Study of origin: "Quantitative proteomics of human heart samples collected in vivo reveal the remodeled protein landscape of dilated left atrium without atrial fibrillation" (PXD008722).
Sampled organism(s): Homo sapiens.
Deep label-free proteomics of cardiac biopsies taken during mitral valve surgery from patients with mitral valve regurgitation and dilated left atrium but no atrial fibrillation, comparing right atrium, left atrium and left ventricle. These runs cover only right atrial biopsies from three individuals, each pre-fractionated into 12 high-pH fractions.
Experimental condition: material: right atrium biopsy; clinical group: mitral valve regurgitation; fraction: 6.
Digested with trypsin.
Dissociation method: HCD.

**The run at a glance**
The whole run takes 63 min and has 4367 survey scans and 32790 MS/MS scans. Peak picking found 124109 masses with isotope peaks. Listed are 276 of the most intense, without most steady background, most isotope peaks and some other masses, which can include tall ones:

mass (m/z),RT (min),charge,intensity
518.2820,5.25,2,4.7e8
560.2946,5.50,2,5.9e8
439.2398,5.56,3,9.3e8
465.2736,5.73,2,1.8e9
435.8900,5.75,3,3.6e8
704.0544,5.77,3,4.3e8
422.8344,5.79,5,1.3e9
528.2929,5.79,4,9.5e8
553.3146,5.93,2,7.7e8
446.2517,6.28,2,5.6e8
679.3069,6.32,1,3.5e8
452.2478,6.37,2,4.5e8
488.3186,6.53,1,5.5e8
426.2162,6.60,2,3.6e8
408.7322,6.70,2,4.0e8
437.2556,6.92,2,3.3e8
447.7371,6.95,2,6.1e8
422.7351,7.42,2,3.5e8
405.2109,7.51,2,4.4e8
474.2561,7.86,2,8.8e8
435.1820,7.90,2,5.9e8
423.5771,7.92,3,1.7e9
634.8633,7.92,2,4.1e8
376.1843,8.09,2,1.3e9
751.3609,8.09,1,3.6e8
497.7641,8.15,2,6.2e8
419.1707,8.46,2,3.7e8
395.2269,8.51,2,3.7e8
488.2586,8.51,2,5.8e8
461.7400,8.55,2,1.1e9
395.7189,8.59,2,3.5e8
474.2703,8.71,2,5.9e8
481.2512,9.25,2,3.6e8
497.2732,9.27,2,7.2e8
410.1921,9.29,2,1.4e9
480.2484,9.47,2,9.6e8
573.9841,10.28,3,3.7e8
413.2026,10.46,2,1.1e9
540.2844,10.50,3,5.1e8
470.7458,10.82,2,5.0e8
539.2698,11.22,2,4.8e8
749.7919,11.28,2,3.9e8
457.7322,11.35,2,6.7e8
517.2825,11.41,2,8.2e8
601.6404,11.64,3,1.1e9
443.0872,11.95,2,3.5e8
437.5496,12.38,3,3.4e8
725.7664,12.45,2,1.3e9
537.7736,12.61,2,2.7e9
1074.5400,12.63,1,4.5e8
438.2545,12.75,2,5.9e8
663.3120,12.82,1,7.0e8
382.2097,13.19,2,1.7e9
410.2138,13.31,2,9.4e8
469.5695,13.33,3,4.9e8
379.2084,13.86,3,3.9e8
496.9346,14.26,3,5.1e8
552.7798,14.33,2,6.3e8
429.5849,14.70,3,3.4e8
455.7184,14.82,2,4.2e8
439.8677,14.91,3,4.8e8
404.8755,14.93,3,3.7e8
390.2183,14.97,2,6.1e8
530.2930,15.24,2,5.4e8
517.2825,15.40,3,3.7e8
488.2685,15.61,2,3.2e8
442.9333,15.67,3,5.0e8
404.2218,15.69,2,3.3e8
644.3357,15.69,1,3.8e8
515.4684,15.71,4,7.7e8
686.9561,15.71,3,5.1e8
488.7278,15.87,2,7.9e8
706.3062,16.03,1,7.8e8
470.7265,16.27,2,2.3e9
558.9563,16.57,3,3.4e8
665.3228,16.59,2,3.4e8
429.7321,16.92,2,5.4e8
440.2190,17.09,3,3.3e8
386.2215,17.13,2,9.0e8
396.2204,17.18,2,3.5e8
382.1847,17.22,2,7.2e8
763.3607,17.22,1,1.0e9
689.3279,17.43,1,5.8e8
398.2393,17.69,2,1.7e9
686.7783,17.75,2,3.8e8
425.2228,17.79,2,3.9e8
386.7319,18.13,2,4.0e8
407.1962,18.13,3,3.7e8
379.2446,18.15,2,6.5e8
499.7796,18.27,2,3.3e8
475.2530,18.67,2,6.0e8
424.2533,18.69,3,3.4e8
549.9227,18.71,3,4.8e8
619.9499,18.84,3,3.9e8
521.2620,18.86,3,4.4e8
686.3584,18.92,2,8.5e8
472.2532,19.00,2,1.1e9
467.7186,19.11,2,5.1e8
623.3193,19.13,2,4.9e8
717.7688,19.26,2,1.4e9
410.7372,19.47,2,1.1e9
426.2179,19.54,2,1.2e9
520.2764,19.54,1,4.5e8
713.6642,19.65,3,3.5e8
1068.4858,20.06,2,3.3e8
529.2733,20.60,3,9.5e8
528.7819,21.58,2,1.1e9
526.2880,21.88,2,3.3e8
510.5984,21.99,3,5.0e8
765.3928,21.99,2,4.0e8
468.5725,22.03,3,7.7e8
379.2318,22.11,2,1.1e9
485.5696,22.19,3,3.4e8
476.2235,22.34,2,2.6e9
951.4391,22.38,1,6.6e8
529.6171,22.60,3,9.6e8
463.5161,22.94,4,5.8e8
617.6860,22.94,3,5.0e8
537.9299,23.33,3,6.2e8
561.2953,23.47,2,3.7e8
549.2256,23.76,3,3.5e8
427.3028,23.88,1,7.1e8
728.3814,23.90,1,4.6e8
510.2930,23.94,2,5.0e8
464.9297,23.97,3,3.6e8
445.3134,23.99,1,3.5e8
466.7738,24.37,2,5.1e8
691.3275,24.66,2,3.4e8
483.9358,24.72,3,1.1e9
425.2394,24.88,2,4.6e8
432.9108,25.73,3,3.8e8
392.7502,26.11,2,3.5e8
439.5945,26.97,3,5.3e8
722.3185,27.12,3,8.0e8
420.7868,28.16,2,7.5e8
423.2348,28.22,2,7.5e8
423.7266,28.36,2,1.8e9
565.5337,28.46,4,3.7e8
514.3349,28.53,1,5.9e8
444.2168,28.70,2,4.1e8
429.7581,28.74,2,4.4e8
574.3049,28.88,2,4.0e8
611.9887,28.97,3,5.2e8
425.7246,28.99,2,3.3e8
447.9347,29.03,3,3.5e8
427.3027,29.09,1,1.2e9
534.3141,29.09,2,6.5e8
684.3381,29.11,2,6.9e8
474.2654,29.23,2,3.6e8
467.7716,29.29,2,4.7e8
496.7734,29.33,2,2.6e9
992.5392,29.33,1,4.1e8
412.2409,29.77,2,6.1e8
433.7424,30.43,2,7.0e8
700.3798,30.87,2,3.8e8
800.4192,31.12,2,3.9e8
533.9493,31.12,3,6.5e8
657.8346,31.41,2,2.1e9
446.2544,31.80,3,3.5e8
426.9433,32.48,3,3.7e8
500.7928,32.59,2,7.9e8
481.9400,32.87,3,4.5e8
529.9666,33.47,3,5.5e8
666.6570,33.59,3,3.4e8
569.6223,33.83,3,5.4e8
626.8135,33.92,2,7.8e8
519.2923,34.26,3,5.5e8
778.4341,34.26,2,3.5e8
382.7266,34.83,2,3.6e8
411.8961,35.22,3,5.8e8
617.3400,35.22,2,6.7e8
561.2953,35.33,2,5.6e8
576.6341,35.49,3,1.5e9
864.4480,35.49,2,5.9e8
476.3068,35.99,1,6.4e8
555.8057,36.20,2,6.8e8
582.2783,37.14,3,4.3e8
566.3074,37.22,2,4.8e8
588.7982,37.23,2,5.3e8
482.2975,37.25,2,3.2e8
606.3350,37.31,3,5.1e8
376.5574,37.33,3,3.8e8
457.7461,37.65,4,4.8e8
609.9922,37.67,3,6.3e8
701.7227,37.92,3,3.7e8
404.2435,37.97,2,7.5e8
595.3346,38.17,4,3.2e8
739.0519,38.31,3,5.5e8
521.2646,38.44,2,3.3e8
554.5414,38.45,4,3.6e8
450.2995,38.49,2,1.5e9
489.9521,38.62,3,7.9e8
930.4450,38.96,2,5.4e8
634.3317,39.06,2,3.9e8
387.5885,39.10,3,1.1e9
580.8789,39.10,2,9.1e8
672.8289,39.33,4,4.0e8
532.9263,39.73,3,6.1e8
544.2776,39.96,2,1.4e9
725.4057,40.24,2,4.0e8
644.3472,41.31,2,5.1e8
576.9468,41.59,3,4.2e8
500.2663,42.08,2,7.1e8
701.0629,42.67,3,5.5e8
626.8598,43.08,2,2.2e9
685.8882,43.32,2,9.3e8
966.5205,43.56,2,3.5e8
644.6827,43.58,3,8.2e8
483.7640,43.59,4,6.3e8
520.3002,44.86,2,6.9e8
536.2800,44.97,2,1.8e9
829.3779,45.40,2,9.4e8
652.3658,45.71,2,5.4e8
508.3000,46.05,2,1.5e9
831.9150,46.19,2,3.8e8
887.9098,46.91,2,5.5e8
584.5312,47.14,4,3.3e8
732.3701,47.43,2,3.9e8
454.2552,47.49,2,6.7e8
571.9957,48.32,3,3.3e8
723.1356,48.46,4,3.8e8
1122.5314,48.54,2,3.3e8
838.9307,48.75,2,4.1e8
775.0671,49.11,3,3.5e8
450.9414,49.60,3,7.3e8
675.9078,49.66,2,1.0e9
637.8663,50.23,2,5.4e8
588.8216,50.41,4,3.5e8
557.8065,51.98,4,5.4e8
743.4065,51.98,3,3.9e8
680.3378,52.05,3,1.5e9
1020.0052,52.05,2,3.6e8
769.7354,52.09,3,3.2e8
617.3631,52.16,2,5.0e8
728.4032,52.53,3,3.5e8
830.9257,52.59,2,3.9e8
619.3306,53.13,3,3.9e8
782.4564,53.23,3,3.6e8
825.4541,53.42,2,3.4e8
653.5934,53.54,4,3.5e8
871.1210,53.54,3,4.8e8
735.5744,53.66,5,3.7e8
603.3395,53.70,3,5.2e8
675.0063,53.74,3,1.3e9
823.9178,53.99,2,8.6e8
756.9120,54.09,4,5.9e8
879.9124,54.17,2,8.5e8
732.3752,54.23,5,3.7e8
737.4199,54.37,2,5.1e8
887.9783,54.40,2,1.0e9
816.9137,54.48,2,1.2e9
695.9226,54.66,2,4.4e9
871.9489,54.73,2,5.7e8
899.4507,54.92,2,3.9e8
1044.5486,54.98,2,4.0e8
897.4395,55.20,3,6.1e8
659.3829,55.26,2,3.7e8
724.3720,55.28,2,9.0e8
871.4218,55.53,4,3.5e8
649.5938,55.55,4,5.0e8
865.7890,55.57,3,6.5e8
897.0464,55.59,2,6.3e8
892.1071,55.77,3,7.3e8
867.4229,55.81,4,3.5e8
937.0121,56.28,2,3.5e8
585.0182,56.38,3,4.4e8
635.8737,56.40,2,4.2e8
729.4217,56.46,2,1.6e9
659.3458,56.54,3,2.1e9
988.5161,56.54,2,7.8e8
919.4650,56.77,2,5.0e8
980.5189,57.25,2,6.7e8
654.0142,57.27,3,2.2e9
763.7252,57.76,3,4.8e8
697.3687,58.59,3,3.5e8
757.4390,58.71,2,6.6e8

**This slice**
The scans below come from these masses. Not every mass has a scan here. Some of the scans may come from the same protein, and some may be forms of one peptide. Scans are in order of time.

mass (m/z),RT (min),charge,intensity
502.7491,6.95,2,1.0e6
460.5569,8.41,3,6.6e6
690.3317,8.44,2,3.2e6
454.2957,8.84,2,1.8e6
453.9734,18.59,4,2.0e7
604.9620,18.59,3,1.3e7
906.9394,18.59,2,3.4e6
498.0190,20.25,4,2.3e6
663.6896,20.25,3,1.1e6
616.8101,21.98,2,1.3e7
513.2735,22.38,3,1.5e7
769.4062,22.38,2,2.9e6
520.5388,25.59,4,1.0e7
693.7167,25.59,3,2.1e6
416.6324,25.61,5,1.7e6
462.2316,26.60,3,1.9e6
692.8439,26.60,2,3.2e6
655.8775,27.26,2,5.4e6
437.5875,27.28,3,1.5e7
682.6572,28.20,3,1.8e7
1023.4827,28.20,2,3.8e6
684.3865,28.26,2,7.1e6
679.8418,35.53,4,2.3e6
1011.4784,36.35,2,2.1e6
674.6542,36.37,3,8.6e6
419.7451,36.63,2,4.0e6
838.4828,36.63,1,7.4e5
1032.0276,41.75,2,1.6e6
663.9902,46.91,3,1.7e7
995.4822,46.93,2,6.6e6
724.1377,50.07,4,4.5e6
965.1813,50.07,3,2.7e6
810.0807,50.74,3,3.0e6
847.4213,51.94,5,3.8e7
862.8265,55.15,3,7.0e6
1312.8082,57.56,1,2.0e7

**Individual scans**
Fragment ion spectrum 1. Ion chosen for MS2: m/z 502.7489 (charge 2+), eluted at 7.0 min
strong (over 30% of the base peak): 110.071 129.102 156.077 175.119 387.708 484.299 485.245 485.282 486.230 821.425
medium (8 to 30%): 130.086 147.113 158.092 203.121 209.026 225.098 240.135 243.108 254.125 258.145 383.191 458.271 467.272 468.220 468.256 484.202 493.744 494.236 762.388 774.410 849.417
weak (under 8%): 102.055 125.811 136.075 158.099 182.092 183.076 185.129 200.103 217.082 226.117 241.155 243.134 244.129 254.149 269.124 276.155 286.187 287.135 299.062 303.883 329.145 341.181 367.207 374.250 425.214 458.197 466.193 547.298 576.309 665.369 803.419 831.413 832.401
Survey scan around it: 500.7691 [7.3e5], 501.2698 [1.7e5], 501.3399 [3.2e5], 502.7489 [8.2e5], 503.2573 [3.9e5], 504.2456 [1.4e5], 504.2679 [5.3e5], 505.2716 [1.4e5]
Proposed peptide: NRLYTNSH
Estimated confidence: 90%
From: Eukaryotic translation elongation factor 1 epsilon-1 (EEF1E1, O43324)
Explained peaks:
- 156.077: y1+
- 110.071: immonium H
- 821.425: a7+
- 762.388: b6+
- 849.417: b7+
- 494.236: prec-NH3++
- 225.098: y2-H2O+
- 243.108: y2+
- 493.744: prec-H2O++
- 254.125: b2-NH3+
- 831.413: b7-H2O+
- 425.214: b7++
- 136.075: immonium Y
- 832.401: b7-NH3+
- 547.298: b4+
- 458.197: y4+
- 367.207: b3-NH3+
- 466.193: internal YTNS

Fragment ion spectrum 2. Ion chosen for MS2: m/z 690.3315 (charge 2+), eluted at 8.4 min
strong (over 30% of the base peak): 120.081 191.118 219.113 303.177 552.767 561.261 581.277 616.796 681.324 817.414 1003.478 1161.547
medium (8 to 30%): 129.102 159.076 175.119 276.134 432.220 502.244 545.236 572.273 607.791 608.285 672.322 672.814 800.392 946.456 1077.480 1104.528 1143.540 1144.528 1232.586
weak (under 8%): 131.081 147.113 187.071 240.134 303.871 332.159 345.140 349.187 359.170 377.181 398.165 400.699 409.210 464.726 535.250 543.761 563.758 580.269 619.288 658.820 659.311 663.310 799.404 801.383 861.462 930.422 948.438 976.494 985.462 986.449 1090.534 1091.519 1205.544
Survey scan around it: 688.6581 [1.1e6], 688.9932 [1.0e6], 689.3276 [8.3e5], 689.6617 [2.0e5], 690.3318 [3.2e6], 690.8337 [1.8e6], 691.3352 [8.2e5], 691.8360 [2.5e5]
Proposed peptide: FAGTGEQKEEQR
Estimated confidence: 99%
From: Deoxyribonuclease TATDN3 (TATDN3, Q17R31)
Explained peaks:
- 581.277: y10++
- 1003.478: y8+
- 1161.547: y10+
- 120.081: immonium F
- 616.796: y11++
- 303.177: y2+
- 191.118: a2+
- 219.113: b2+
- 817.414: y6+
- 561.261: y4+
- 681.324: prec-H2O++
- 552.767: y9++
- 572.273: y10-H2O++
- 946.456: y7+
- 432.220: y3+
- 502.244: y8++
- 175.119: y1+
- 1104.528: y9+
- 276.134: b3+
- 1077.480: b10+
- 608.285: y11-NH3++
- 1232.586: y11+
- 800.392: y6-NH3+
- 607.791: y11-H2O++
- 1143.540: y10-H2O+
- 159.076: internal GT
- 545.236: b6-H2O+
- 1144.528: y10-NH3+
- 187.071: internal GE
- 543.761: y9-H2O++
- 930.422: b9-H2O+
- 986.449: y8-NH3+
- 377.181: b4+
- 359.170: b4-H2O+
- 948.438: b9+
- 799.404: y6-H2O+
- 801.383: b8-H2O+
- 464.726: y7-H2O++
- 985.462: y8-H2O+
- 400.699: y6-NH3++
- 409.210: y6++
- 345.140: internal GTGE
- 131.081: internal GT-CO
- 1205.544: b11+
- 349.187: a4+

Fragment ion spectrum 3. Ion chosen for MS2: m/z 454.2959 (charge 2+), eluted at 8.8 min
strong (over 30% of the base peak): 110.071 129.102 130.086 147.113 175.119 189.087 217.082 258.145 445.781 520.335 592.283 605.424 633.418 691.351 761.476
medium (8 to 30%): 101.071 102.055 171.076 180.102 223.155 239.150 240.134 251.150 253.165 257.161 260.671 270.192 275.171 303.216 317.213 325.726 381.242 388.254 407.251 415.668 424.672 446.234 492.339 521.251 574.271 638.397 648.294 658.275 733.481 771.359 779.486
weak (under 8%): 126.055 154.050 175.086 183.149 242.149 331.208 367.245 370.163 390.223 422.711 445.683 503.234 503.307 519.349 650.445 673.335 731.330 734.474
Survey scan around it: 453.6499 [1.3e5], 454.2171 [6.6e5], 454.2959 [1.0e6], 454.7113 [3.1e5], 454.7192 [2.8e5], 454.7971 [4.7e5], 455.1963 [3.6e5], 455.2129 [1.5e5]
Proposed peptide: LRHLLQK
Estimated confidence: 95%
From: Deoxyribonuclease TATDN3 (TATDN3, Q17R31) (or a close relative)
Explained peaks:
- 633.418: b5+
- 129.102: y1-H2O+
- 520.335: b4+
- 761.476: b6+
- 258.145: y2-NH3+
- 147.113: y1+
- 605.424: a5+
- 110.071: immonium H
- 130.086: y1-NH3+
- 445.781: prec-NH3++
- 407.251: b3+
- 101.071: immonium Q
- 257.161: y2-H2O+
- 381.242: b6++
- 270.192: b2+
- 275.171: y2+
- 733.481: a6+
- 492.339: a4+
- 253.165: b2-NH3+
- 223.155: internal HL-CO
- 260.671: b4++
- 251.150: internal HL
- 317.213: b5++
- 388.254: y3+
- 638.397: y5+
- 242.149: internal LQ
- 503.307: b4-NH3+
- 390.223: b3-NH3+

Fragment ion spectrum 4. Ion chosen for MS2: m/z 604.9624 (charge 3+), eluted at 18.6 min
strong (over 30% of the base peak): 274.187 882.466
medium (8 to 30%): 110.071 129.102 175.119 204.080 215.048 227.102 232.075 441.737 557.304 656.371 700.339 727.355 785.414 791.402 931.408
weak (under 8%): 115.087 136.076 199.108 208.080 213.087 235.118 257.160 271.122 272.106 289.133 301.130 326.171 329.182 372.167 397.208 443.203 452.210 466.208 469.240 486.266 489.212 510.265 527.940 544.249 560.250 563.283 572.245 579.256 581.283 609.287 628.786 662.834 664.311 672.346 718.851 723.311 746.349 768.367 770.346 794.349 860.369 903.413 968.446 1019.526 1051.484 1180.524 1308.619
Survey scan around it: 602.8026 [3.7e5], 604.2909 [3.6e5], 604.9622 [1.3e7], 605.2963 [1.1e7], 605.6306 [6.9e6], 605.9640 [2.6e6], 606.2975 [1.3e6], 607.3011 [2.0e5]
Proposed peptide: AC[Carbamidomethyl]KEAAYHPEVAPDVR
Estimated confidence: 99%
From: Talin-1 (TLN1, Q9Y490)
Explained peaks:
- 274.187: y2+
- 882.466: y8+
- 110.071: immonium H
- 656.371: y6+
- 791.402: y14++
- 232.075: b2+
- 441.737: y8++
- 931.408: b8+
- 227.102: internal PE
- 785.414: y7+
- 557.304: y5+
- 175.119: y1+
- 727.355: y13++
- 204.080: a2+
- 1019.526: y9+
- 486.266: y4+
- 662.834: y12++
- 489.212: b4+
- 609.287: internal PEVAPD
- 903.413: a8+
- 794.349: b7+
- 397.208: internal PEVA
- 199.108: internal PE-CO
- 326.171: internal PEV
- 289.133: internal C[Carbamidomethyl]K
- 510.265: y9++
- 213.087: internal PD
- 770.346: b14++
- 443.203: internal AAYH
- 628.786: b11++
- 136.076: immonium Y
- 301.130: internal YH
- 579.256: b10++
- 257.160: y2-NH3+
- 664.311: b12++
- 560.250: b5+
- 466.208: b8++
- 581.283: y15+++
- 372.167: internal AYH
- 527.940: y14+++
- 235.118: internal HP
- 469.240: y4-NH3+
- 329.182: internal KEA

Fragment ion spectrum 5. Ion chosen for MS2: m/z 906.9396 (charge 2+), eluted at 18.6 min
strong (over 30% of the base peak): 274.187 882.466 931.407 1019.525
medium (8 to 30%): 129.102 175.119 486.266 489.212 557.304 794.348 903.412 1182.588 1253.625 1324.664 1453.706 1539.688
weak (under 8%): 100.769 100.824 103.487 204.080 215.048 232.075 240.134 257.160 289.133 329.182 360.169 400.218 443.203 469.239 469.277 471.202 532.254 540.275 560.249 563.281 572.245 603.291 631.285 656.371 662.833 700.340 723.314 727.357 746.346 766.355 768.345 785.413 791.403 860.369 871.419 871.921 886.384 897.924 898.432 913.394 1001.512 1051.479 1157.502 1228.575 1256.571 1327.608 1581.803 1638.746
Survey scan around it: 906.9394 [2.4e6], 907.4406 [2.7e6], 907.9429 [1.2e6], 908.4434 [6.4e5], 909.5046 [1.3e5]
The same neutral mass as scan 4, at another charge and at about the same time. The peaks in common include scan 4's y5+, y6+, y7+, y8+, y9+, y12++, y13++ and y14++.
Proposed peptide: AC[Carbamidomethyl]KEAAYHPEVAPDVR
Estimated confidence: 99%
From: Talin-1 (TLN1, Q9Y490)
Explained peaks:
- 274.187: y2+
- 882.466: y8+
- 931.407: b8+
- 1019.525: y9+
- 1539.688: b14+
- 1182.588: y10+
- 903.412: a8+
- 1253.625: y11+
- 1324.664: y12+
- 794.348: b7+
- 557.304: y5+
- 486.266: y4+
- 175.119: y1+
- 489.212: b4+
- 1453.706: y13+
- 560.249: b5+
- 1327.608: b12+
- 631.285: b6+
- 232.075: b2+
- 1256.571: b11+
- 656.371: y6+
- 791.403: y14++
- 471.202: b4-H2O+
- 898.432: prec-NH3++
- 400.218: internal KEAA
- 360.169: b3+
- 785.413: y7+
- 469.239: y4-NH3+
- 1157.502: b10+
- 289.133: internal C[Carbamidomethyl]K
- 662.833: y12++
- 1581.803: y14+
- 766.355: a7+
- 913.394: b8-H2O+
- 603.291: a6+
- 897.924: prec-H2O++
- 1228.575: a11+
- 1001.512: y9-H2O+
- 727.357: y13++
- 204.080: a2+
- 871.921: y15++ 13C
- 257.160: y2-NH3+
- 532.254: a5+
- 329.182: internal KEA
- 540.275: y5-NH3+
- 443.203: internal AAYH
- 1638.746: b15+
- 871.419: y15++

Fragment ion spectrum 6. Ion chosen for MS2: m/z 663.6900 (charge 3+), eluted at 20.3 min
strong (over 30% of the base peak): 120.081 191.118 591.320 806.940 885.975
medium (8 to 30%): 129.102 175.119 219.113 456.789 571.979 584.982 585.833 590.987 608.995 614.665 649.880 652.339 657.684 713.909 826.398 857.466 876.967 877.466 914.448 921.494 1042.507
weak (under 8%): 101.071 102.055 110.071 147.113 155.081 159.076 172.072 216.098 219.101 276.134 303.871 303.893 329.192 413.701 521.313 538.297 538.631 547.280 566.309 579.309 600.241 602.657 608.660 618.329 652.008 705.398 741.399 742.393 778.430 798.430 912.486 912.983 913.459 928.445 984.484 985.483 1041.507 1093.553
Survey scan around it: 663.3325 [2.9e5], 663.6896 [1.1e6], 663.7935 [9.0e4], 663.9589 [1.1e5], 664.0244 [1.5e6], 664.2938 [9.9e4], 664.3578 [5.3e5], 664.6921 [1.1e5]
Relative to scan 2, this peptide measures about 609.40 Da heavier. Shared peaks include scan 2's b2+, b3+ and y1+. Shifted by that mass, divided by the ion's charge: that scan's y6++ to 713.909 (y11++ here), y8++ to 806.940 (y13++ here), y9++ to 857.466 (y14++ here), y10++ to 885.975 (y15++ here), y11++ to 921.494 (y16++ here).
Proposed peptide: FAGTGEQKEEQRQVLIR
Estimated confidence: 99%
From: Deoxyribonuclease TATDN3 (TATDN3, Q17R31)
Explained peaks:
- 885.975: y15++
- 120.081: immonium F
- 806.940: y13++
- 191.118: a2+
- 591.320: y15+++ 13C
- 614.665: y16+++
- 921.494: y16++
- 590.987: y15+++
- 219.113: b2+
- 877.466: y15-NH3++
- 713.909: y11++
- 175.119: y1+
- 857.466: y14++
- 456.789: y7++
- 649.880: y10++
- 657.684: prec-H2O+++
- 585.833: y9++
- 571.979: y14+++
- 876.967: y15-H2O++
- 778.430: y12++
- 521.313: y8++
- 276.134: b3+
- 705.398: y11-NH3++
- 912.983: y16-NH3++
- 798.430: y13-NH3++
- 159.076: internal GT
- 101.071: immonium Q
- 102.055: immonium E
- 912.486: y16-H2O++
- 216.098: internal GTG

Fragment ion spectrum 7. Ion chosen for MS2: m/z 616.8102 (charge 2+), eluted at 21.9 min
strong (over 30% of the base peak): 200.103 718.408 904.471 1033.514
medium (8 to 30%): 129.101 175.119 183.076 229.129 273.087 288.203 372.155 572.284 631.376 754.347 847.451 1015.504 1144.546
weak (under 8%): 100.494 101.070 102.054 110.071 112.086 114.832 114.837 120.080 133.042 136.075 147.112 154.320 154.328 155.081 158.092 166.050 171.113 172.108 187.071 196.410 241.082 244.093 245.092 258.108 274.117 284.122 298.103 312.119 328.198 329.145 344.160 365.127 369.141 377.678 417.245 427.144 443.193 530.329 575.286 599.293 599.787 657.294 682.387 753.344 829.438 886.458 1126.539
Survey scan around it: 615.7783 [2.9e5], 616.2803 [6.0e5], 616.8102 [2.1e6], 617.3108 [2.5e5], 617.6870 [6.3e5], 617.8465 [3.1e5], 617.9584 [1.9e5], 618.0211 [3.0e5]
Proposed peptide: AQEGESTLEIR
Estimated confidence: 99%
From: Transforming acidic coiled-coil-containing protein 2 (TACC2, O95359)
Explained peaks:
- 1033.514: y9+
- 904.471: y8+
- 200.103: b2+
- 718.408: y6+
- 175.119: y1+
- 183.076: b2-NH3+
- 288.203: y2+
- 1144.546: y10-NH3+
- 1015.504: y9-H2O+
- 847.451: y7+
- 631.376: y5+
- 572.284: y10-H2O++
- 530.329: y4+
- 417.245: y3+
- 329.145: b3+
- 187.071: internal EG
- 158.092: y1-NH3+
- 172.108: a2+
- 258.108: internal QE
- 312.119: b3-NH3+
- 102.054: immonium E
- 886.458: y8-H2O+
- 369.141: b4-NH3+
- 112.086: immonium R-NH3
- 101.070: immonium Q
- 829.438: y7-H2O+

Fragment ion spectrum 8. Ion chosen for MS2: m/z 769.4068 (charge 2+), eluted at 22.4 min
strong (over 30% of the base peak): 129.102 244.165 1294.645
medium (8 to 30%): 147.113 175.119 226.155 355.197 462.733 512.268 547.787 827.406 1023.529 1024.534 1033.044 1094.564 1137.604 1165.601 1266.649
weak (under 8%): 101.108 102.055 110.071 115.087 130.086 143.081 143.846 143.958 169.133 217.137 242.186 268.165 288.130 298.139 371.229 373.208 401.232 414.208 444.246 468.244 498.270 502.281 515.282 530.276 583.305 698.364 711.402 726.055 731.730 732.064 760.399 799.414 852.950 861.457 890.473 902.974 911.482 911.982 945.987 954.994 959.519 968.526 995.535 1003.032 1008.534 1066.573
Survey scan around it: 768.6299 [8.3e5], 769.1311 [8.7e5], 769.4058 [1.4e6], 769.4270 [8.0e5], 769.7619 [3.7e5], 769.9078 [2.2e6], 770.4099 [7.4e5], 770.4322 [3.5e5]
Proposed peptide: MLREPAEPVAAEPK
Estimated confidence: 99%
From: PDZ and LIM domain protein 4 (PDLIM4, P50479)
Explained peaks:
- 244.165: y2+
- 1294.645: b12+
- 129.102: y1-H2O+
- 1266.649: a12+
- 827.406: b7+
- 355.197: y3-H2O+
- 462.733: b8++
- 1165.601: b11+
- 226.155: y2-H2O+
- 1137.604: a11+
- 1094.564: b10+
- 147.113: y1+
- 547.787: b10++
- 1023.529: b9+
- 512.268: b9++
- 711.402: y7+
- 1066.573: a10+
- 1008.534: y10+
- 583.305: b11++
- 444.246: y4+
- 515.282: y5+
- 530.276: b4+
- 995.535: a9+
- 401.232: b3+
- 698.364: b6+
- 468.244: internal PVAAE
- 760.399: prec-H2O++
- 373.208: y3+
- 102.055: immonium E
- 268.165: internal PVA
- 799.414: a7+
- 130.086: y1-NH3+
- 217.137: a2+
- 911.482: y9+
- 143.081: internal AA
- 414.208: b7++
- 115.087: internal AA-CO
- 298.139: internal EPA
- 101.108: immonium K
- 502.281: a4+

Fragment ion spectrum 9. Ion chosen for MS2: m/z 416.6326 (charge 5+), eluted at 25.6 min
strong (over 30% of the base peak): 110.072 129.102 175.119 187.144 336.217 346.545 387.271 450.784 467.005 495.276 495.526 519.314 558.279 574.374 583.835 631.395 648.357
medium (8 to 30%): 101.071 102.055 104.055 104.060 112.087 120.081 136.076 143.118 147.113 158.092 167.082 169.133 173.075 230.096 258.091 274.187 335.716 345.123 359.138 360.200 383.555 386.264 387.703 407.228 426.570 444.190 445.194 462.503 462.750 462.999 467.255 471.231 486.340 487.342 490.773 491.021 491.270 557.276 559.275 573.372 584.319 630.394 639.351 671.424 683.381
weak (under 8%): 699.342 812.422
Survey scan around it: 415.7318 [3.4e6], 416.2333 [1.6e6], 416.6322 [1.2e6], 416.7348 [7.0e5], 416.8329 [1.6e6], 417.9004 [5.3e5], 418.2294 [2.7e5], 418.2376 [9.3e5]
Proposed peptide: TLREQGVEEHETLLLRR
Estimated confidence: 90%
From: Talin-1 (TLN1, Q9Y490)
Explained peaks:
- 175.119: y1+
- 648.357: y10++
- 519.314: y8++
- 187.144: a2+
- 450.784: y7++
- 110.072: immonium H
- 346.545: y8+++
- 583.835: y9++
- 102.055: immonium E
- 386.264: y6++
- 639.351: y10-H2O++
- 471.231: internal REQG
- 158.092: y1-NH3+
- 112.087: immonium R-NH3
- 101.071: immonium Q

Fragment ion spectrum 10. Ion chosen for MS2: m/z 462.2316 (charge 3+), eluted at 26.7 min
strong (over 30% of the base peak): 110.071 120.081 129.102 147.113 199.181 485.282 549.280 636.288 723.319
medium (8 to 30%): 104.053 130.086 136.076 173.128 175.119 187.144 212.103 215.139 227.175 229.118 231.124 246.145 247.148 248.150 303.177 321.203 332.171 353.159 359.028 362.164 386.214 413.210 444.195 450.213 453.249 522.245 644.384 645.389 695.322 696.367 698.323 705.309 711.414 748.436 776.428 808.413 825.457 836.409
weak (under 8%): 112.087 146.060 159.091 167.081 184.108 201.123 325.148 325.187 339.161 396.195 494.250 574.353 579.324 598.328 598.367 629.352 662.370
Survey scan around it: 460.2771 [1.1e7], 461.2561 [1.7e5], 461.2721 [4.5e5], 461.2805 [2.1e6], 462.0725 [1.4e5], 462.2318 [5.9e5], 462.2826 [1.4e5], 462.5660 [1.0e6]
Proposed peptide: RFW[Dioxidation]NSIVM[Oxidation]QR
Estimated confidence: 85%
From: Coiled-coil-helix-coiled-coil-helix domain-containing protein 7 (CHCHD7, Q9BUK0)
Explained peaks:
- 485.282: y4-CH4SO+
- 549.280: y4+
- 723.319: b5+
- 636.288: b4+
- 120.081: immonium F
- 695.322: a5+
- 705.309: b5-H2O+
- 175.119: y1+
- 450.213: y3+
- 386.214: y3-CH4SO+
- 522.245: b3+
- 353.159: b5-H2O++
- 836.409: b6+
- 303.177: y2+
- 808.413: a6+
- 104.053: immonium M
- 362.164: b5++
- 598.367: y5-CH4SO+
- 662.370: y5+
- 494.250: a3+
- 112.087: immonium R-NH3
- 159.091: immonium W

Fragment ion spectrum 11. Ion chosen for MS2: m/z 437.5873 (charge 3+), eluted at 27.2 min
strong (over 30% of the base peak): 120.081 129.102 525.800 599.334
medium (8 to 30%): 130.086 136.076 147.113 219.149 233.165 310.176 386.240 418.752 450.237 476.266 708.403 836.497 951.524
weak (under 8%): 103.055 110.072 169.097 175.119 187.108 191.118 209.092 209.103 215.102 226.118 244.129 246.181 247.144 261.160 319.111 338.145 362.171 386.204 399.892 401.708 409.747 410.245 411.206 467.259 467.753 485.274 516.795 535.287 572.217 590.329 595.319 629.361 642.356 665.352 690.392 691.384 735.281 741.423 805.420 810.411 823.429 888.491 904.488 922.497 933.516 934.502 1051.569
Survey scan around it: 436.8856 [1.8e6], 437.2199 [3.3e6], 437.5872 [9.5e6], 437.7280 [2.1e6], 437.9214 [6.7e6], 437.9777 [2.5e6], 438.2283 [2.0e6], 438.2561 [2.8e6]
Proposed peptide: LFVDKIREYK
Estimated confidence: 99%
From: ATP synthase peripheral stalk subunit F6, mitochondrial (ATP5PF, P18859)
Explained peaks:
- 120.081: immonium F
- 525.800: y8++
- 599.334: y9++
- 129.102: y1-H2O+
- 951.524: y7+
- 233.165: a2+
- 476.266: y7++
- 219.149: internal FV-CO
- 418.752: y6++
- 708.403: y5+
- 836.497: y6+
- 147.113: y1+
- 310.176: y2+
- 136.076: immonium Y
- 130.086: y1-NH3+
- 595.319: y4+
- 261.160: b2+
- 590.329: y9-H2O++
- 247.144: internal FV
- 244.129: internal DK
- 516.795: y8-H2O++
- 467.259: y7-H2O++
- 690.392: y5-H2O+
- 933.516: y7-H2O+
- 934.502: y7-NH3+
- 467.753: y7-NH3++
- 215.102: internal VD
- 187.108: internal VD-CO
- 399.892: y9+++
- 362.171: internal FVD
- 409.747: y6-H2O++

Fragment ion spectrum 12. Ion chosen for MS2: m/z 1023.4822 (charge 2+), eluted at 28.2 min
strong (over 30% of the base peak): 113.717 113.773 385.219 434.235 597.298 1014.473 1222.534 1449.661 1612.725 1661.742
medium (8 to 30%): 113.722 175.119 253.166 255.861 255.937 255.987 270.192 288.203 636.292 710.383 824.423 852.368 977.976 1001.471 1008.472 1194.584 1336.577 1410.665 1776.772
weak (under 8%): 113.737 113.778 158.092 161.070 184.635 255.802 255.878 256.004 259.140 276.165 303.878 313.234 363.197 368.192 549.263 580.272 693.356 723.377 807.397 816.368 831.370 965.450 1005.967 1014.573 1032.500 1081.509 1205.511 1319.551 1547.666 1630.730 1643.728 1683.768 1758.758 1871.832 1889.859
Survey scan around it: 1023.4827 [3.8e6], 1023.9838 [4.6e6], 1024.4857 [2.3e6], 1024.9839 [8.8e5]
Proposed peptide: LRDPDINPC[Carbamidomethyl]LSESDASTR
Estimated confidence: 99%
From: Coiled-coil-helix-coiled-coil-helix domain-containing protein 7 (CHCHD7, Q9BUK0)
Explained peaks:
- 385.219: b3+
- 434.235: y4+
- 597.298: b5+
- 1449.661: y13+
- 1661.742: y15+
- 1612.725: b14+
- 1222.534: y11+
- 1014.473: prec-H2O++
- 824.423: b7+
- 1336.577: y12+
- 636.292: y6+
- 175.119: y1+
- 1410.665: b12+
- 253.166: b2-NH3+
- 1776.772: y16+
- 270.192: b2+
- 710.383: b6+
- 1194.584: b10+
- 852.368: y8+
- 368.192: b3-NH3+
- 807.397: b7-NH3+
- 1319.551: y12-NH3+
- 965.450: y9+
- 1871.832: b17+
- 693.356: b6-NH3+
- 1081.509: b9+
- 1683.768: b15+
- 363.197: y3+
- 1758.758: y16-H2O+
- 580.272: b5-NH3+
- 1205.511: y11-NH3+
- 158.092: y1-NH3+
- 1643.728: y15-H2O+
- 276.165: y2+
- 831.370: y15++
- 549.263: y5+
- 1547.666: y14-NH3+
- 259.140: y2-NH3+

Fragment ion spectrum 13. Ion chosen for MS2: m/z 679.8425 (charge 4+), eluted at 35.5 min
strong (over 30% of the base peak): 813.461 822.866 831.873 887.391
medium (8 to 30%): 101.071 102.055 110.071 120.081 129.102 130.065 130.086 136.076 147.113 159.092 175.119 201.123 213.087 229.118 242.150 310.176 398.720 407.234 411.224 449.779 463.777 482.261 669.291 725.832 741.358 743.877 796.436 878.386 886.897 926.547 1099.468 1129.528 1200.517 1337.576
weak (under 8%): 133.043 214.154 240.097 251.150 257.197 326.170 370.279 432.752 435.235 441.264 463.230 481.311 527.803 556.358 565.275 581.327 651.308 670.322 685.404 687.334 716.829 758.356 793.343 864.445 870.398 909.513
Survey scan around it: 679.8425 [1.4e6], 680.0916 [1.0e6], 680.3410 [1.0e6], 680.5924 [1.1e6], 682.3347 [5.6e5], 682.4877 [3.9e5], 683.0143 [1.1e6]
Proposed peptide: KKIWEQIQPDLHTNDEC[Carbamidomethyl]VATYK
Estimated confidence: 99%
From: Aminoacyl tRNA synthase complex-interacting multifunctional protein 1 (AIMP1, Q12904)
Explained peaks:
- 831.873: y14++
- 887.391: y15-NH3++
- 813.461: b6+
- 822.866: y14-H2O++
- 1200.517: y10+
- 129.102: b2++
- 159.092: immonium W
- 101.071: immonium Q
- 482.261: y4+
- 310.176: y2+
- 886.897: y15-H2O++
- 136.076: immonium Y
- 411.224: y3+
- 669.291: y11++
- 926.547: b7+
- 725.832: y12++
- 1099.468: y9+
- 110.071: immonium H
- 147.113: y1+
- 242.150: internal QI
- 201.123: internal DL-CO
- 741.358: y6+
- 229.118: internal DL
- 407.234: b6++
- 796.436: b6-NH3+
- 1337.576: y11+
- 398.720: b6-NH3++
- 213.087: internal PD
- 102.055: immonium E
- 130.086: y1-NH3+
- 463.777: b7++
- 685.404: b5+
- 251.150: internal LH
- 463.230: internal PDLH
- 716.829: y12-H2O++
- 581.327: y5+
- 527.803: b8++
- 870.398: y7+
- 370.279: b3+
- 909.513: b7-NH3+
- 326.170: internal PDL
- 214.154: internal QI-CO
- 257.197: b2+
- 133.043: immonium C(cam)
- 556.358: b4+

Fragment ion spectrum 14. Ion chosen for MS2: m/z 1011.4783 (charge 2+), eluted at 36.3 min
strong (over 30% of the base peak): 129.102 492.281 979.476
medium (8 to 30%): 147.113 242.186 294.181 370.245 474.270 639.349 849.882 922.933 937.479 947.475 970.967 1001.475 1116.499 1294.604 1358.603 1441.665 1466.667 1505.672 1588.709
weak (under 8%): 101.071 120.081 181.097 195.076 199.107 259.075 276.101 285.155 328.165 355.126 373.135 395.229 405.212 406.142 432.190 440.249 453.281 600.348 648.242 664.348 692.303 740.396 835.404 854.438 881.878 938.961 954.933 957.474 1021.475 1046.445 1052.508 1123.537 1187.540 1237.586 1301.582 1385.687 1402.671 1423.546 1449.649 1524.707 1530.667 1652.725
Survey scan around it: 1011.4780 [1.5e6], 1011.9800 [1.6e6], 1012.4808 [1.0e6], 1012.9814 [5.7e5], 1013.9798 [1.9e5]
Proposed peptide: LKQM[Oxidation]FGNADM[Oxidation]NTFPTFK
Estimated confidence: 99%
From: ATP synthase peripheral stalk subunit F6, mitochondrial (ATP5PF, P18859)
Explained peaks:
- 492.281: y4+
- 979.476: prec-CH4SO++
- 129.102: y1-H2O+
- 294.181: y2+
- 370.245: b3+
- 1358.603: y12+
- 639.349: y5+
- 242.186: b2+
- 1505.672: y13+
- 1466.667: b13-CH4SO+
- 474.270: y4-H2O+
- 1441.665: y13-CH4SO+
- 1116.499: y9+
- 1294.604: y12-CH4SO+
- 1001.475: y8+
- 937.479: y8-CH4SO+
- 1588.709: y14-CH4SO+
- 922.933: y16-CH4SO++
- 147.113: y1+
- 1187.540: y10+
- 1530.667: b13+
- 740.396: y6+
- 1052.508: y9-CH4SO+
- 395.229: y3+
- 120.081: immonium F
- 1123.537: y10-CH4SO+
- 854.438: y7+
- 276.101: internal QM[Oxidation]
- 1021.475: b9+
- 1301.582: y11+
- 957.474: b9-CH4SO+
- 101.071: immonium Q
- 453.281: b4-CH4SO+
- 881.878: y15-H2O++
- 1237.586: y11-CH4SO+
- 199.107: internal PT
- 835.404: b7+
- 600.348: b5-CH4SO+
- 181.097: internal PT-H2O
- 692.303: b12++
- 664.348: b5+
- 954.933: y16++

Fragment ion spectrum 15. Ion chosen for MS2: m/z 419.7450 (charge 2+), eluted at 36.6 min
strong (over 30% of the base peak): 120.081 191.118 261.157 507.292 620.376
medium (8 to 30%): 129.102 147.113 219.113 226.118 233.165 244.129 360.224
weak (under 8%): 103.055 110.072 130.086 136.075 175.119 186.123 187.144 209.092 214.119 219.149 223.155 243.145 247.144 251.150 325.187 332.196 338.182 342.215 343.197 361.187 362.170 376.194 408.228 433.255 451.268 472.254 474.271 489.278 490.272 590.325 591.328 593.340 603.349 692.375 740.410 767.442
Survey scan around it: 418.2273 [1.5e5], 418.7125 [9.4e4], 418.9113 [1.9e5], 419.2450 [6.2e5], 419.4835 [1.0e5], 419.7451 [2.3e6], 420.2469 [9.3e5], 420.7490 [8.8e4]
Proposed peptide: AFLFVNK
Estimated confidence: 99%
From: Spartin (SPART, Q8N0X7)
Explained peaks:
- 120.081: immonium F
- 191.118: a2+
- 261.157: y2+
- 620.376: y5+
- 507.292: y4+
- 219.113: b2+
- 360.224: y3+
- 129.102: y1-H2O+
- 244.129: y2-NH3+
- 147.113: y1+
- 219.149: internal FV-CO
- 247.144: internal FV
- 767.442: y6+
- 243.145: y2-H2O+
- 361.187: internal FVN
- 130.086: y1-NH3+
- 332.196: b3+
- 489.278: y4-H2O+
- 214.119: internal VN
- 343.197: y3-NH3+
- 603.349: y5-NH3+
- 408.228: internal FLF
- 474.271: internal LFVN
- 186.123: internal VN-CO
- 692.375: b6+
- 342.215: y3-H2O+

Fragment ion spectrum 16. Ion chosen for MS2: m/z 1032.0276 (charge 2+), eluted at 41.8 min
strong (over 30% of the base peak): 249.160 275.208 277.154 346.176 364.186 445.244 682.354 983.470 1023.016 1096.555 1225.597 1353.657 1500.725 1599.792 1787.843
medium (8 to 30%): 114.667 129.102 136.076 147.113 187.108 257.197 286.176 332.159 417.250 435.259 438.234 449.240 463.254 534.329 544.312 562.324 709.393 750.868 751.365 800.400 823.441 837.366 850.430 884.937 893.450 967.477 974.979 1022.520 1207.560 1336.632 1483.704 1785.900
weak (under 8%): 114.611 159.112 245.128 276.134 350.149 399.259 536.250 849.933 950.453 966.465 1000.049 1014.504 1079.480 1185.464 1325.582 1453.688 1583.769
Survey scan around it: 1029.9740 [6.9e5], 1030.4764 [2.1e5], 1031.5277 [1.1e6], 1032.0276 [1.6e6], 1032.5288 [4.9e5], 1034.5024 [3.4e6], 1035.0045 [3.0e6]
Proposed peptide: LYSVVFQEIC[Carbamidomethyl]NRYDKK at M+1
Estimated confidence: 99%
From: Pseudouridine-5'-phosphatase (PUDP, Q08623)
Explained peaks:
- 1500.725: y11+
- 445.244: b4-H2O+
- 275.208: y2+
- 346.176: b3-H2O+
- 1787.843: b14+
- 1599.792: y12+
- 1353.657: b11+
- 364.186: b3+
- 1225.597: y9+
- 249.160: a2+
- 1023.016: prec-NH3++
- 277.154: b2+
- 1096.555: y8+
- 983.470: y7+
- 129.102: y1-H2O+
- 893.450: y14++
- 136.076: immonium Y
- 463.254: b4+
- 1336.632: b11-NH3+
- 286.176: internal SVV
- 147.113: y1+
- 1483.704: y11-NH3+
- 1022.520: prec-H2O++
- 751.365: y11++ 13C
- 435.259: a4+
- 709.393: b6+
- 750.868: y11++
- 800.400: y12++
- 1785.900: y14+
- 974.979: y15++
- 544.312: b5-H2O+
- 449.240: internal YSVV
- 823.441: y6+
- 534.329: a5+
- 562.324: b5+
- 187.108: internal SV
- 850.430: y13++ 13C
- 257.197: y2-H2O+
- 884.937: y14-NH3++
- 159.112: internal SV-CO
- 849.933: y13++
- 276.134: internal FQ

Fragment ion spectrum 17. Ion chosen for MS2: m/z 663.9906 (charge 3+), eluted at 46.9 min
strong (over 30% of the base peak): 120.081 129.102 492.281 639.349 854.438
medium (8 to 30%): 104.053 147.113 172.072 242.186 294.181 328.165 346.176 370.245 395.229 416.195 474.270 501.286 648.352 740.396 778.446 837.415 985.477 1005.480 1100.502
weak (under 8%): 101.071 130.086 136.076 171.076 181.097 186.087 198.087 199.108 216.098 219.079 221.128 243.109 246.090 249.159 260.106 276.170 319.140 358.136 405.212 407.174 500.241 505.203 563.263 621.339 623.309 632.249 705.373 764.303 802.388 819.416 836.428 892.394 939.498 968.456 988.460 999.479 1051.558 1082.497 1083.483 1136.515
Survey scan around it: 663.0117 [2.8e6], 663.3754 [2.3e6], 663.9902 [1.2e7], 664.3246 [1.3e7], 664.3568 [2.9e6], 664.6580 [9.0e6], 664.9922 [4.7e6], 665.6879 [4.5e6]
Against scan 14, this peptide measures about 31.99 Da lighter. Shared peaks include scan 14's b3+, y1+, y2+, y3+, y4+, y5+, y6+ and y7+.
Proposed peptide: LKQMFGNADMNTFPTFK
Estimated confidence: 99%
From: ATP synthase peripheral stalk subunit F6, mitochondrial (ATP5PF, P18859)
Explained peaks:
- 492.281: y4+
- 129.102: y1-H2O+
- 120.081: immonium F
- 854.438: y7+
- 639.349: y5+
- 104.053: immonium M
- 740.396: y6+
- 294.181: y2+
- 837.415: y7-NH3+
- 1005.480: b9+
- 985.477: y8+
- 474.270: y4-H2O+
- 242.186: b2+
- 1100.502: y9+
- 147.113: y1+
- 370.245: b3+
- 395.229: y3+
- 328.165: internal TFP-H2O
- 648.352: b5+
- 346.176: internal TFP
- 172.072: internal GN
- 501.286: b4+
- 836.428: y7-H2O+
- 819.416: b7+
- 101.071: immonium Q
- 130.086: y1-NH3+
- 968.456: y8-NH3+
- 260.106: internal QM
- 1083.483: y9-NH3+
- 181.097: internal PT-H2O
- 988.460: b9-NH3+
- 319.140: internal FGN
- 186.087: internal NA
- 358.136: internal GNAD
- 199.108: internal PT
- 621.339: y5-H2O+
- 407.174: internal QMF
- 198.087: internal NT-H2O
- 216.098: internal NT
- 276.170: y2-H2O+
- 705.373: b6+
- 1136.515: b10+
- 1082.497: y9-H2O+
- 246.090: internal MN
- 802.388: b7-NH3+
- 243.109: internal GNA

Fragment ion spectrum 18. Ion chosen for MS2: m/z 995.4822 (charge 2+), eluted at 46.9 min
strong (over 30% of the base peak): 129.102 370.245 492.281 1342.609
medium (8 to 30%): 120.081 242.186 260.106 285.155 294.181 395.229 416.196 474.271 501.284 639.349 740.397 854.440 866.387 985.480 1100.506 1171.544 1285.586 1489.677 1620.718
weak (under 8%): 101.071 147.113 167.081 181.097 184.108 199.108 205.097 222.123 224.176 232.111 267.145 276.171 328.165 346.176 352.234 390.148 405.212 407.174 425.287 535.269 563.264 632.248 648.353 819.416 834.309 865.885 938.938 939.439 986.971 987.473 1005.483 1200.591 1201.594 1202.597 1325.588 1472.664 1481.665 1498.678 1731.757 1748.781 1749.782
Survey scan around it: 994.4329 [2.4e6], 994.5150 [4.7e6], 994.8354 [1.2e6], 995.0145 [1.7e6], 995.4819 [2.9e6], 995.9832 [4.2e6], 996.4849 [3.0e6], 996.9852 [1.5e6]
Same neutral mass as scan 17, in a different charge state and at about the same time. Recurring here: scan 17's y2+, y3+, y4+, y5+, y6+, y7+, y8+ and y9+.
Proposed peptide: LKQMFGNADMNTFPTFK
Estimated confidence: 99%
From: ATP synthase peripheral stalk subunit F6, mitochondrial (ATP5PF, P18859)
Explained peaks:
- 492.281: y4+
- 129.102: y1-H2O+
- 370.245: b3+
- 1342.609: y12+
- 1489.677: y13+
- 242.186: b2+
- 294.181: y2+
- 639.349: y5+
- 120.081: immonium F
- 985.480: y8+
- 1100.506: y9+
- 1620.718: y14+
- 474.271: y4-H2O+
- 1171.544: y10+
- 260.106: internal QM
- 854.440: y7+
- 740.397: y6+
- 501.284: b4+
- 395.229: y3+
- 1285.586: y11+
- 866.387: y15-H2O++ 13C
- 939.439: y16++ 13C
- 328.165: internal TFP-H2O
- 648.353: b5+
- 407.174: internal QMF
- 147.113: y1+
- 987.473: b9-H2O+
- 232.111: internal QM-CO
- 352.234: b3-H2O+
- 1498.678: b13+
- 865.885: y15-H2O++
- 181.097: internal PT-H2O
- 938.938: y16++
- 1749.782: y15+ 13C
- 1731.757: y15-NH3+
- 1005.483: b9+
- 1325.588: y12-NH3+
- 199.108: internal PT
- 535.269: internal KQMF
- 346.176: internal TFP
- 986.971: prec-NH3++
- 1481.665: b13-NH3+
- 276.171: y2-H2O+
- 224.176: b2-H2O+
- 205.097: internal FG
- 1748.781: y15+
- 101.071: immonium Q
- 819.416: b7+

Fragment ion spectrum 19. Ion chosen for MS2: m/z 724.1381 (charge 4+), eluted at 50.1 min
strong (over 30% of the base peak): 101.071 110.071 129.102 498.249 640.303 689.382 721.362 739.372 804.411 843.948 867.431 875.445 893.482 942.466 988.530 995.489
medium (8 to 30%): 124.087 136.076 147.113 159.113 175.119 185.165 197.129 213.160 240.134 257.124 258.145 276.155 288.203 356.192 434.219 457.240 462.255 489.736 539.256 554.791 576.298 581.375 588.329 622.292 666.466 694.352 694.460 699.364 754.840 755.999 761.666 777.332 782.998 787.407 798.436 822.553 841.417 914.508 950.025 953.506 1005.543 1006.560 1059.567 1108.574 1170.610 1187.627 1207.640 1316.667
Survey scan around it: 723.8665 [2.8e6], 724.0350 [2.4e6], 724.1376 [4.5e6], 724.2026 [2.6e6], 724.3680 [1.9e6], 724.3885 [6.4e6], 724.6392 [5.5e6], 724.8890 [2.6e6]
Proposed peptide: SVSHQTVQQLVLEKEQALADLNSVEK
Estimated confidence: 99%
From: Transforming acidic coiled-coil-containing protein 2 (TACC2, O95359)
Explained peaks:
- 875.445: y8+
- 129.102: y1-H2O+
- 804.411: y7+
- 739.372: b7+
- 893.482: y16++
- 110.071: immonium H
- 995.489: b9+
- 843.948: y15++
- 498.249: b9++
- 867.431: b8+
- 988.530: y9+
- 689.382: y6+
- 721.362: b7-H2O+
- 640.303: b6+
- 101.071: immonium Q
- 1059.567: y10+
- 1316.667: y12+
- 159.113: a2+
- 554.791: b10++
- 576.298: y5+
- 434.219: b8++
- 1108.574: b10+
- 950.025: y17++
- 258.145: y2-H2O+
- 787.407: y14++
- 953.506: b17++
- 462.255: y4+
- 1187.627: y11+
- 622.292: b6-H2O+
- 356.192: internal VQQ
- 213.160: internal LV
- 276.155: y2+
- 457.240: internal QTVQ
- 1207.640: b11+
- 257.124: internal QQ
- 539.256: b5+
- 185.165: internal LV-CO
- 1005.543: y18-NH3++
- 489.736: b9-NH3++
- 147.113: y1+

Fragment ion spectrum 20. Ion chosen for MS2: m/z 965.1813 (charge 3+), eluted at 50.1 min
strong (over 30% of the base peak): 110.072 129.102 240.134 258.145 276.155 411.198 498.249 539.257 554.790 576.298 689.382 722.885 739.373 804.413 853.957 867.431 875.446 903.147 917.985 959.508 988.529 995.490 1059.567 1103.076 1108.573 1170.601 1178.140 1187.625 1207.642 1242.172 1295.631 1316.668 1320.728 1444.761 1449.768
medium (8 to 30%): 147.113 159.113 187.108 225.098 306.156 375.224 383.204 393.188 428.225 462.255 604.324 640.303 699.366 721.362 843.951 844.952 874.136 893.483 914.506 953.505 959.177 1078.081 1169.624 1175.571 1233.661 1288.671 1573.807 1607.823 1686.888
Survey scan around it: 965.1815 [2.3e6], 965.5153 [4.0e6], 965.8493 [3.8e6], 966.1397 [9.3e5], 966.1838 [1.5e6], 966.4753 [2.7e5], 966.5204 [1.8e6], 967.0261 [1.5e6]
Same neutral mass as scan 19, at another charge and at about the same time. Recurring here: scan 19's y7+, y8+, y9+, y10+, y11+, y12+, y15++ and y16++.
Proposed peptide: SVSHQTVQQLVLEKEQALADLNSVEK
Estimated confidence: 99%
From: Transforming acidic coiled-coil-containing protein 2 (TACC2, O95359)
Explained peaks:
- 1207.642: b11+
- 875.446: y8+
- 129.102: y1-H2O+
- 1059.567: y10+
- 988.529: y9+
- 1316.668: y12+
- 1108.573: b10+
- 995.490: b9+
- 689.382: y6+
- 110.072: immonium H
- 554.790: b10++
- 539.257: b5+
- 1187.625: y11+
- 498.249: b9++
- 959.508: prec-NH3+++
- 1178.140: y21++
- 804.413: y7+
- 1449.768: b13+
- 258.145: y2-H2O+
- 1320.728: b12+
- 739.373: b7+
- 276.155: y2+
- 853.957: b15++
- 411.198: b4+
- 1242.172: y22++
- 867.431: b8+
- 1444.761: y13+
- 722.885: y13++
- 903.147: y24+++
- 1170.601: y11-NH3+
- 576.298: y5+
- 917.985: b16++
- 1103.076: b20++
- 159.113: a2+
- 953.505: b17++
- 640.303: b6+
- 147.113: y1+
- 1233.661: y22-NH3++
- 721.362: b7-H2O+
- 1573.807: y14+
- 1686.888: y15+
- 604.324: b11++
- 225.098: internal SH
- 462.255: y4+
- 844.952: b15-H2O++
- 959.177: prec-H2O+++
- 843.951: y15++
- 874.136: y23+++
- 393.188: b4-H2O+
- 1078.081: y19++
- 383.204: a4+
- 1169.624: y11-H2O+
- 187.108: b2+
- 375.224: y3+
- 893.483: y16++

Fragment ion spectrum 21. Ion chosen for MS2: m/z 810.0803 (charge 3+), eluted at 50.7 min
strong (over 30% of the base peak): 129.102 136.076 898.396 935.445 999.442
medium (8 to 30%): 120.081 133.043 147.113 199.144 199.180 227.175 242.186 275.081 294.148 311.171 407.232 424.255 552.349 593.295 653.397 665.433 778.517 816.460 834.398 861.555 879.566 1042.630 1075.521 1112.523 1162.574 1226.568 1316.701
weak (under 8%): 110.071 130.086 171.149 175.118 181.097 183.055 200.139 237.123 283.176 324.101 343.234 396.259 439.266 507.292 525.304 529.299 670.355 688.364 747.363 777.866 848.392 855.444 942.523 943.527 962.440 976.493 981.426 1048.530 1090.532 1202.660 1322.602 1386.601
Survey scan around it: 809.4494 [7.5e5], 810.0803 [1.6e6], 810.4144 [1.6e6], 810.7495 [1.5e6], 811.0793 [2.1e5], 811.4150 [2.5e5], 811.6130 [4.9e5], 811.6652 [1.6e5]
Proposed peptide: no peptide assigned

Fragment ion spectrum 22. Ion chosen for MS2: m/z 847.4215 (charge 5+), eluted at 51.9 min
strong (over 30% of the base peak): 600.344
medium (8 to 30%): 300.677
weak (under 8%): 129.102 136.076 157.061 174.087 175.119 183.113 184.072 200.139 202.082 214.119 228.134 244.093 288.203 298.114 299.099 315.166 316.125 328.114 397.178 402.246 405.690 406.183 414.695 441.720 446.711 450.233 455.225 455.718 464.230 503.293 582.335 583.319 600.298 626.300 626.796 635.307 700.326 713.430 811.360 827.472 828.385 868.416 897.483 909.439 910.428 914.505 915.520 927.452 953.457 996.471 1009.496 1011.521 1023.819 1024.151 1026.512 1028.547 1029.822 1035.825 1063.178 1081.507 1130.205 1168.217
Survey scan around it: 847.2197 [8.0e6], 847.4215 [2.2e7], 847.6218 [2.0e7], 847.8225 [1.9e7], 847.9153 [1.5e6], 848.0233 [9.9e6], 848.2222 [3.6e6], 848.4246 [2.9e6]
Proposed peptide: unknown

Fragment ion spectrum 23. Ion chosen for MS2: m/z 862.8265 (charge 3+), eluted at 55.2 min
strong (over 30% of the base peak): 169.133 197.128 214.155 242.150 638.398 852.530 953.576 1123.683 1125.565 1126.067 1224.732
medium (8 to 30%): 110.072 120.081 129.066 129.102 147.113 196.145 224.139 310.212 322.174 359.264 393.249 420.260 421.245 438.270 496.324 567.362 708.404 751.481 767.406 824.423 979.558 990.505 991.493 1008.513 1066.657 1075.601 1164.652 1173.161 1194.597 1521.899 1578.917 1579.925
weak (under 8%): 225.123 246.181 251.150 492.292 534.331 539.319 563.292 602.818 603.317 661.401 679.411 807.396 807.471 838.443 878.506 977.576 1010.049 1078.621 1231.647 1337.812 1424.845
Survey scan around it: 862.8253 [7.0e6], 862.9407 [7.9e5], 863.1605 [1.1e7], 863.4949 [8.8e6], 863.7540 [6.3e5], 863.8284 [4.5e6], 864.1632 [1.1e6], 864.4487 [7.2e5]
Proposed peptide: QIPVLQTNNGPSLTGLTTIAAHLVK
Estimated confidence: 99%
From: Eukaryotic translation elongation factor 1 epsilon-1 (EEF1E1, O43324)
Explained peaks:
- 214.155: a2+
- 197.128: internal PV
- 953.576: y9+
- 1123.683: y11+
- 1224.732: y12+
- 242.150: b2+
- 169.133: internal PV-CO
- 638.398: y6+
- 852.530: y8+
- 438.270: b4+
- 1173.161: y23++
- 751.481: y7+
- 110.072: immonium H
- 310.212: internal IPV
- 496.324: y4+
- 567.362: y5+
- 1521.899: y15+
- 224.139: b2-H2O+
- 1579.925: y16+ 13C
- 421.245: b4-NH3+
- 1578.917: y16+
- 129.102: y1-H2O+
- 322.174: b3-NH3+
- 359.264: y3+
- 147.113: y1+
- 1066.657: y10+
- 420.260: b4-H2O+
- 1164.652: y23-NH3++
- 1010.049: y20-NH3++
- 225.123: b2-NH3+
- 1231.647: b12-H2O+
- 1337.812: y13+
- 539.319: internal PVLQT
- 661.401: b6-H2O+
- 534.331: b5-NH3+
- 1424.845: y14+
- 251.150: internal HL
- 679.411: b6+
- 246.181: y2+

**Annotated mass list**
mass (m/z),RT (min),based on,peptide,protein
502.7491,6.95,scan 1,NRLYTNSH,EEF1E1
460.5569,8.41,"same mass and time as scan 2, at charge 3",FAGTGEQKEEQR,TATDN3
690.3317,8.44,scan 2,FAGTGEQKEEQR,TATDN3
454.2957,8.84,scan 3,LRHLLQK,TATDN3 (or a close relative)
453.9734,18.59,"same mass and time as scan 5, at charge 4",AC[Carbamidomethyl]KEAAYHPEVAPDVR,TLN1
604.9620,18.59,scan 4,AC[Carbamidomethyl]KEAAYHPEVAPDVR,TLN1
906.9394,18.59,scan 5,AC[Carbamidomethyl]KEAAYHPEVAPDVR,TLN1
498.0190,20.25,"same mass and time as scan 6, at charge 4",FAGTGEQKEEQRQVLIR,TATDN3
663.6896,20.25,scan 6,FAGTGEQKEEQRQVLIR,TATDN3
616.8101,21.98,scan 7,AQEGESTLEIR,TACC2
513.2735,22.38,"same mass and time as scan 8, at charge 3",MLREPAEPVAAEPK,PDLIM4
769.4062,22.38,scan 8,MLREPAEPVAAEPK,PDLIM4
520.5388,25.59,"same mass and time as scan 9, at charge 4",TLREQGVEEHETLLLRR,TLN1
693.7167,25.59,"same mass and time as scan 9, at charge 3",TLREQGVEEHETLLLRR,TLN1
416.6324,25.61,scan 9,TLREQGVEEHETLLLRR,TLN1
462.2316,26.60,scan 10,RFW[Dioxidation]NSIVM[Oxidation]QR,CHCHD7
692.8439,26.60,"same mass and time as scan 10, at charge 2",RFW[Dioxidation]NSIVM[Oxidation]QR,CHCHD7
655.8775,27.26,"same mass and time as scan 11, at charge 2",LFVDKIREYK,ATP5PF
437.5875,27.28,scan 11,LFVDKIREYK,ATP5PF
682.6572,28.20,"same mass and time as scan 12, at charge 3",LRDPDINPC[Carbamidomethyl]LSESDASTR,CHCHD7
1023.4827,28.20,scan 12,LRDPDINPC[Carbamidomethyl]LSESDASTR,CHCHD7
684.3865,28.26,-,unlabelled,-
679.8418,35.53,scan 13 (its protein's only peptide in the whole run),KKIWEQIQPDLHTNDEC[Carbamidomethyl]VATYK,AIMP1 (rests on one peptide)
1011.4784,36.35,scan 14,LKQM[Oxidation]FGNADM[Oxidation]NTFPTFK,ATP5PF
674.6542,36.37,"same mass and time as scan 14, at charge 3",LKQM[Oxidation]FGNADM[Oxidation]NTFPTFK,ATP5PF
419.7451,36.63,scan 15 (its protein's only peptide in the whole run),AFLFVNK,SPART (rests on one peptide)
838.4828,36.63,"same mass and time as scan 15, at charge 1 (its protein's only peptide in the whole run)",AFLFVNK,SPART (rests on one peptide)
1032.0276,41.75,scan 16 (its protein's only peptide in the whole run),LYSVVFQEIC[Carbamidomethyl]NRYDKK at M+1,PUDP (rests on one peptide)
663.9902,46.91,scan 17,LKQMFGNADMNTFPTFK,ATP5PF
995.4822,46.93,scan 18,LKQMFGNADMNTFPTFK,ATP5PF
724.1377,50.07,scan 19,SVSHQTVQQLVLEKEQALADLNSVEK,TACC2
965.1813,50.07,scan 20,SVSHQTVQQLVLEKEQALADLNSVEK,TACC2
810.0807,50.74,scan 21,unlabelled,-
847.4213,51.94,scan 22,unlabelled,-
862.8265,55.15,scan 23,QIPVLQTNNGPSLTGLTTIAAHLVK,EEF1E1
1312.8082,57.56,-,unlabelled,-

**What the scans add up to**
- Scans 1 and 23: 2 peptides of Eukaryotic translation elongation factor 1 epsilon-1 (EEF1E1, O43324). These scans cover residues 29-53 and 167-174 of its 174 residues.
- Scans 2, 3 and 6: 3 peptides of Deoxyribonuclease TATDN3 (TATDN3, Q17R31). These scans cover residues 116-132 and 268-274 of its 274 residues. 1 of the peptides could also come from a close relative.
- Scans 4, 5 and 9: 2 peptides of Talin-1 (TLN1, Q9Y490). These scans cover residues 179-195 and 2218-2233 of its 2541 residues.
- Scans 7, 19 and 20: 2 peptides of Transforming acidic coiled-coil-containing protein 2 (TACC2, O95359). These scans cover residues 735-745 and 2805-2830 of its 2948 residues.
- Scans 10 and 12: 2 peptides of Coiled-coil-helix-coiled-coil-helix domain-containing protein 7 (CHCHD7, Q9BUK0). These scans cover residues 8-25 and 49-58 of its 85 residues.
- Scans 11, 14, 17 and 18: 2 peptides of ATP synthase peripheral stalk subunit F6, mitochondrial (ATP5PF, P18859). These scans cover residues 42-51 and 78-94 of its 108 residues.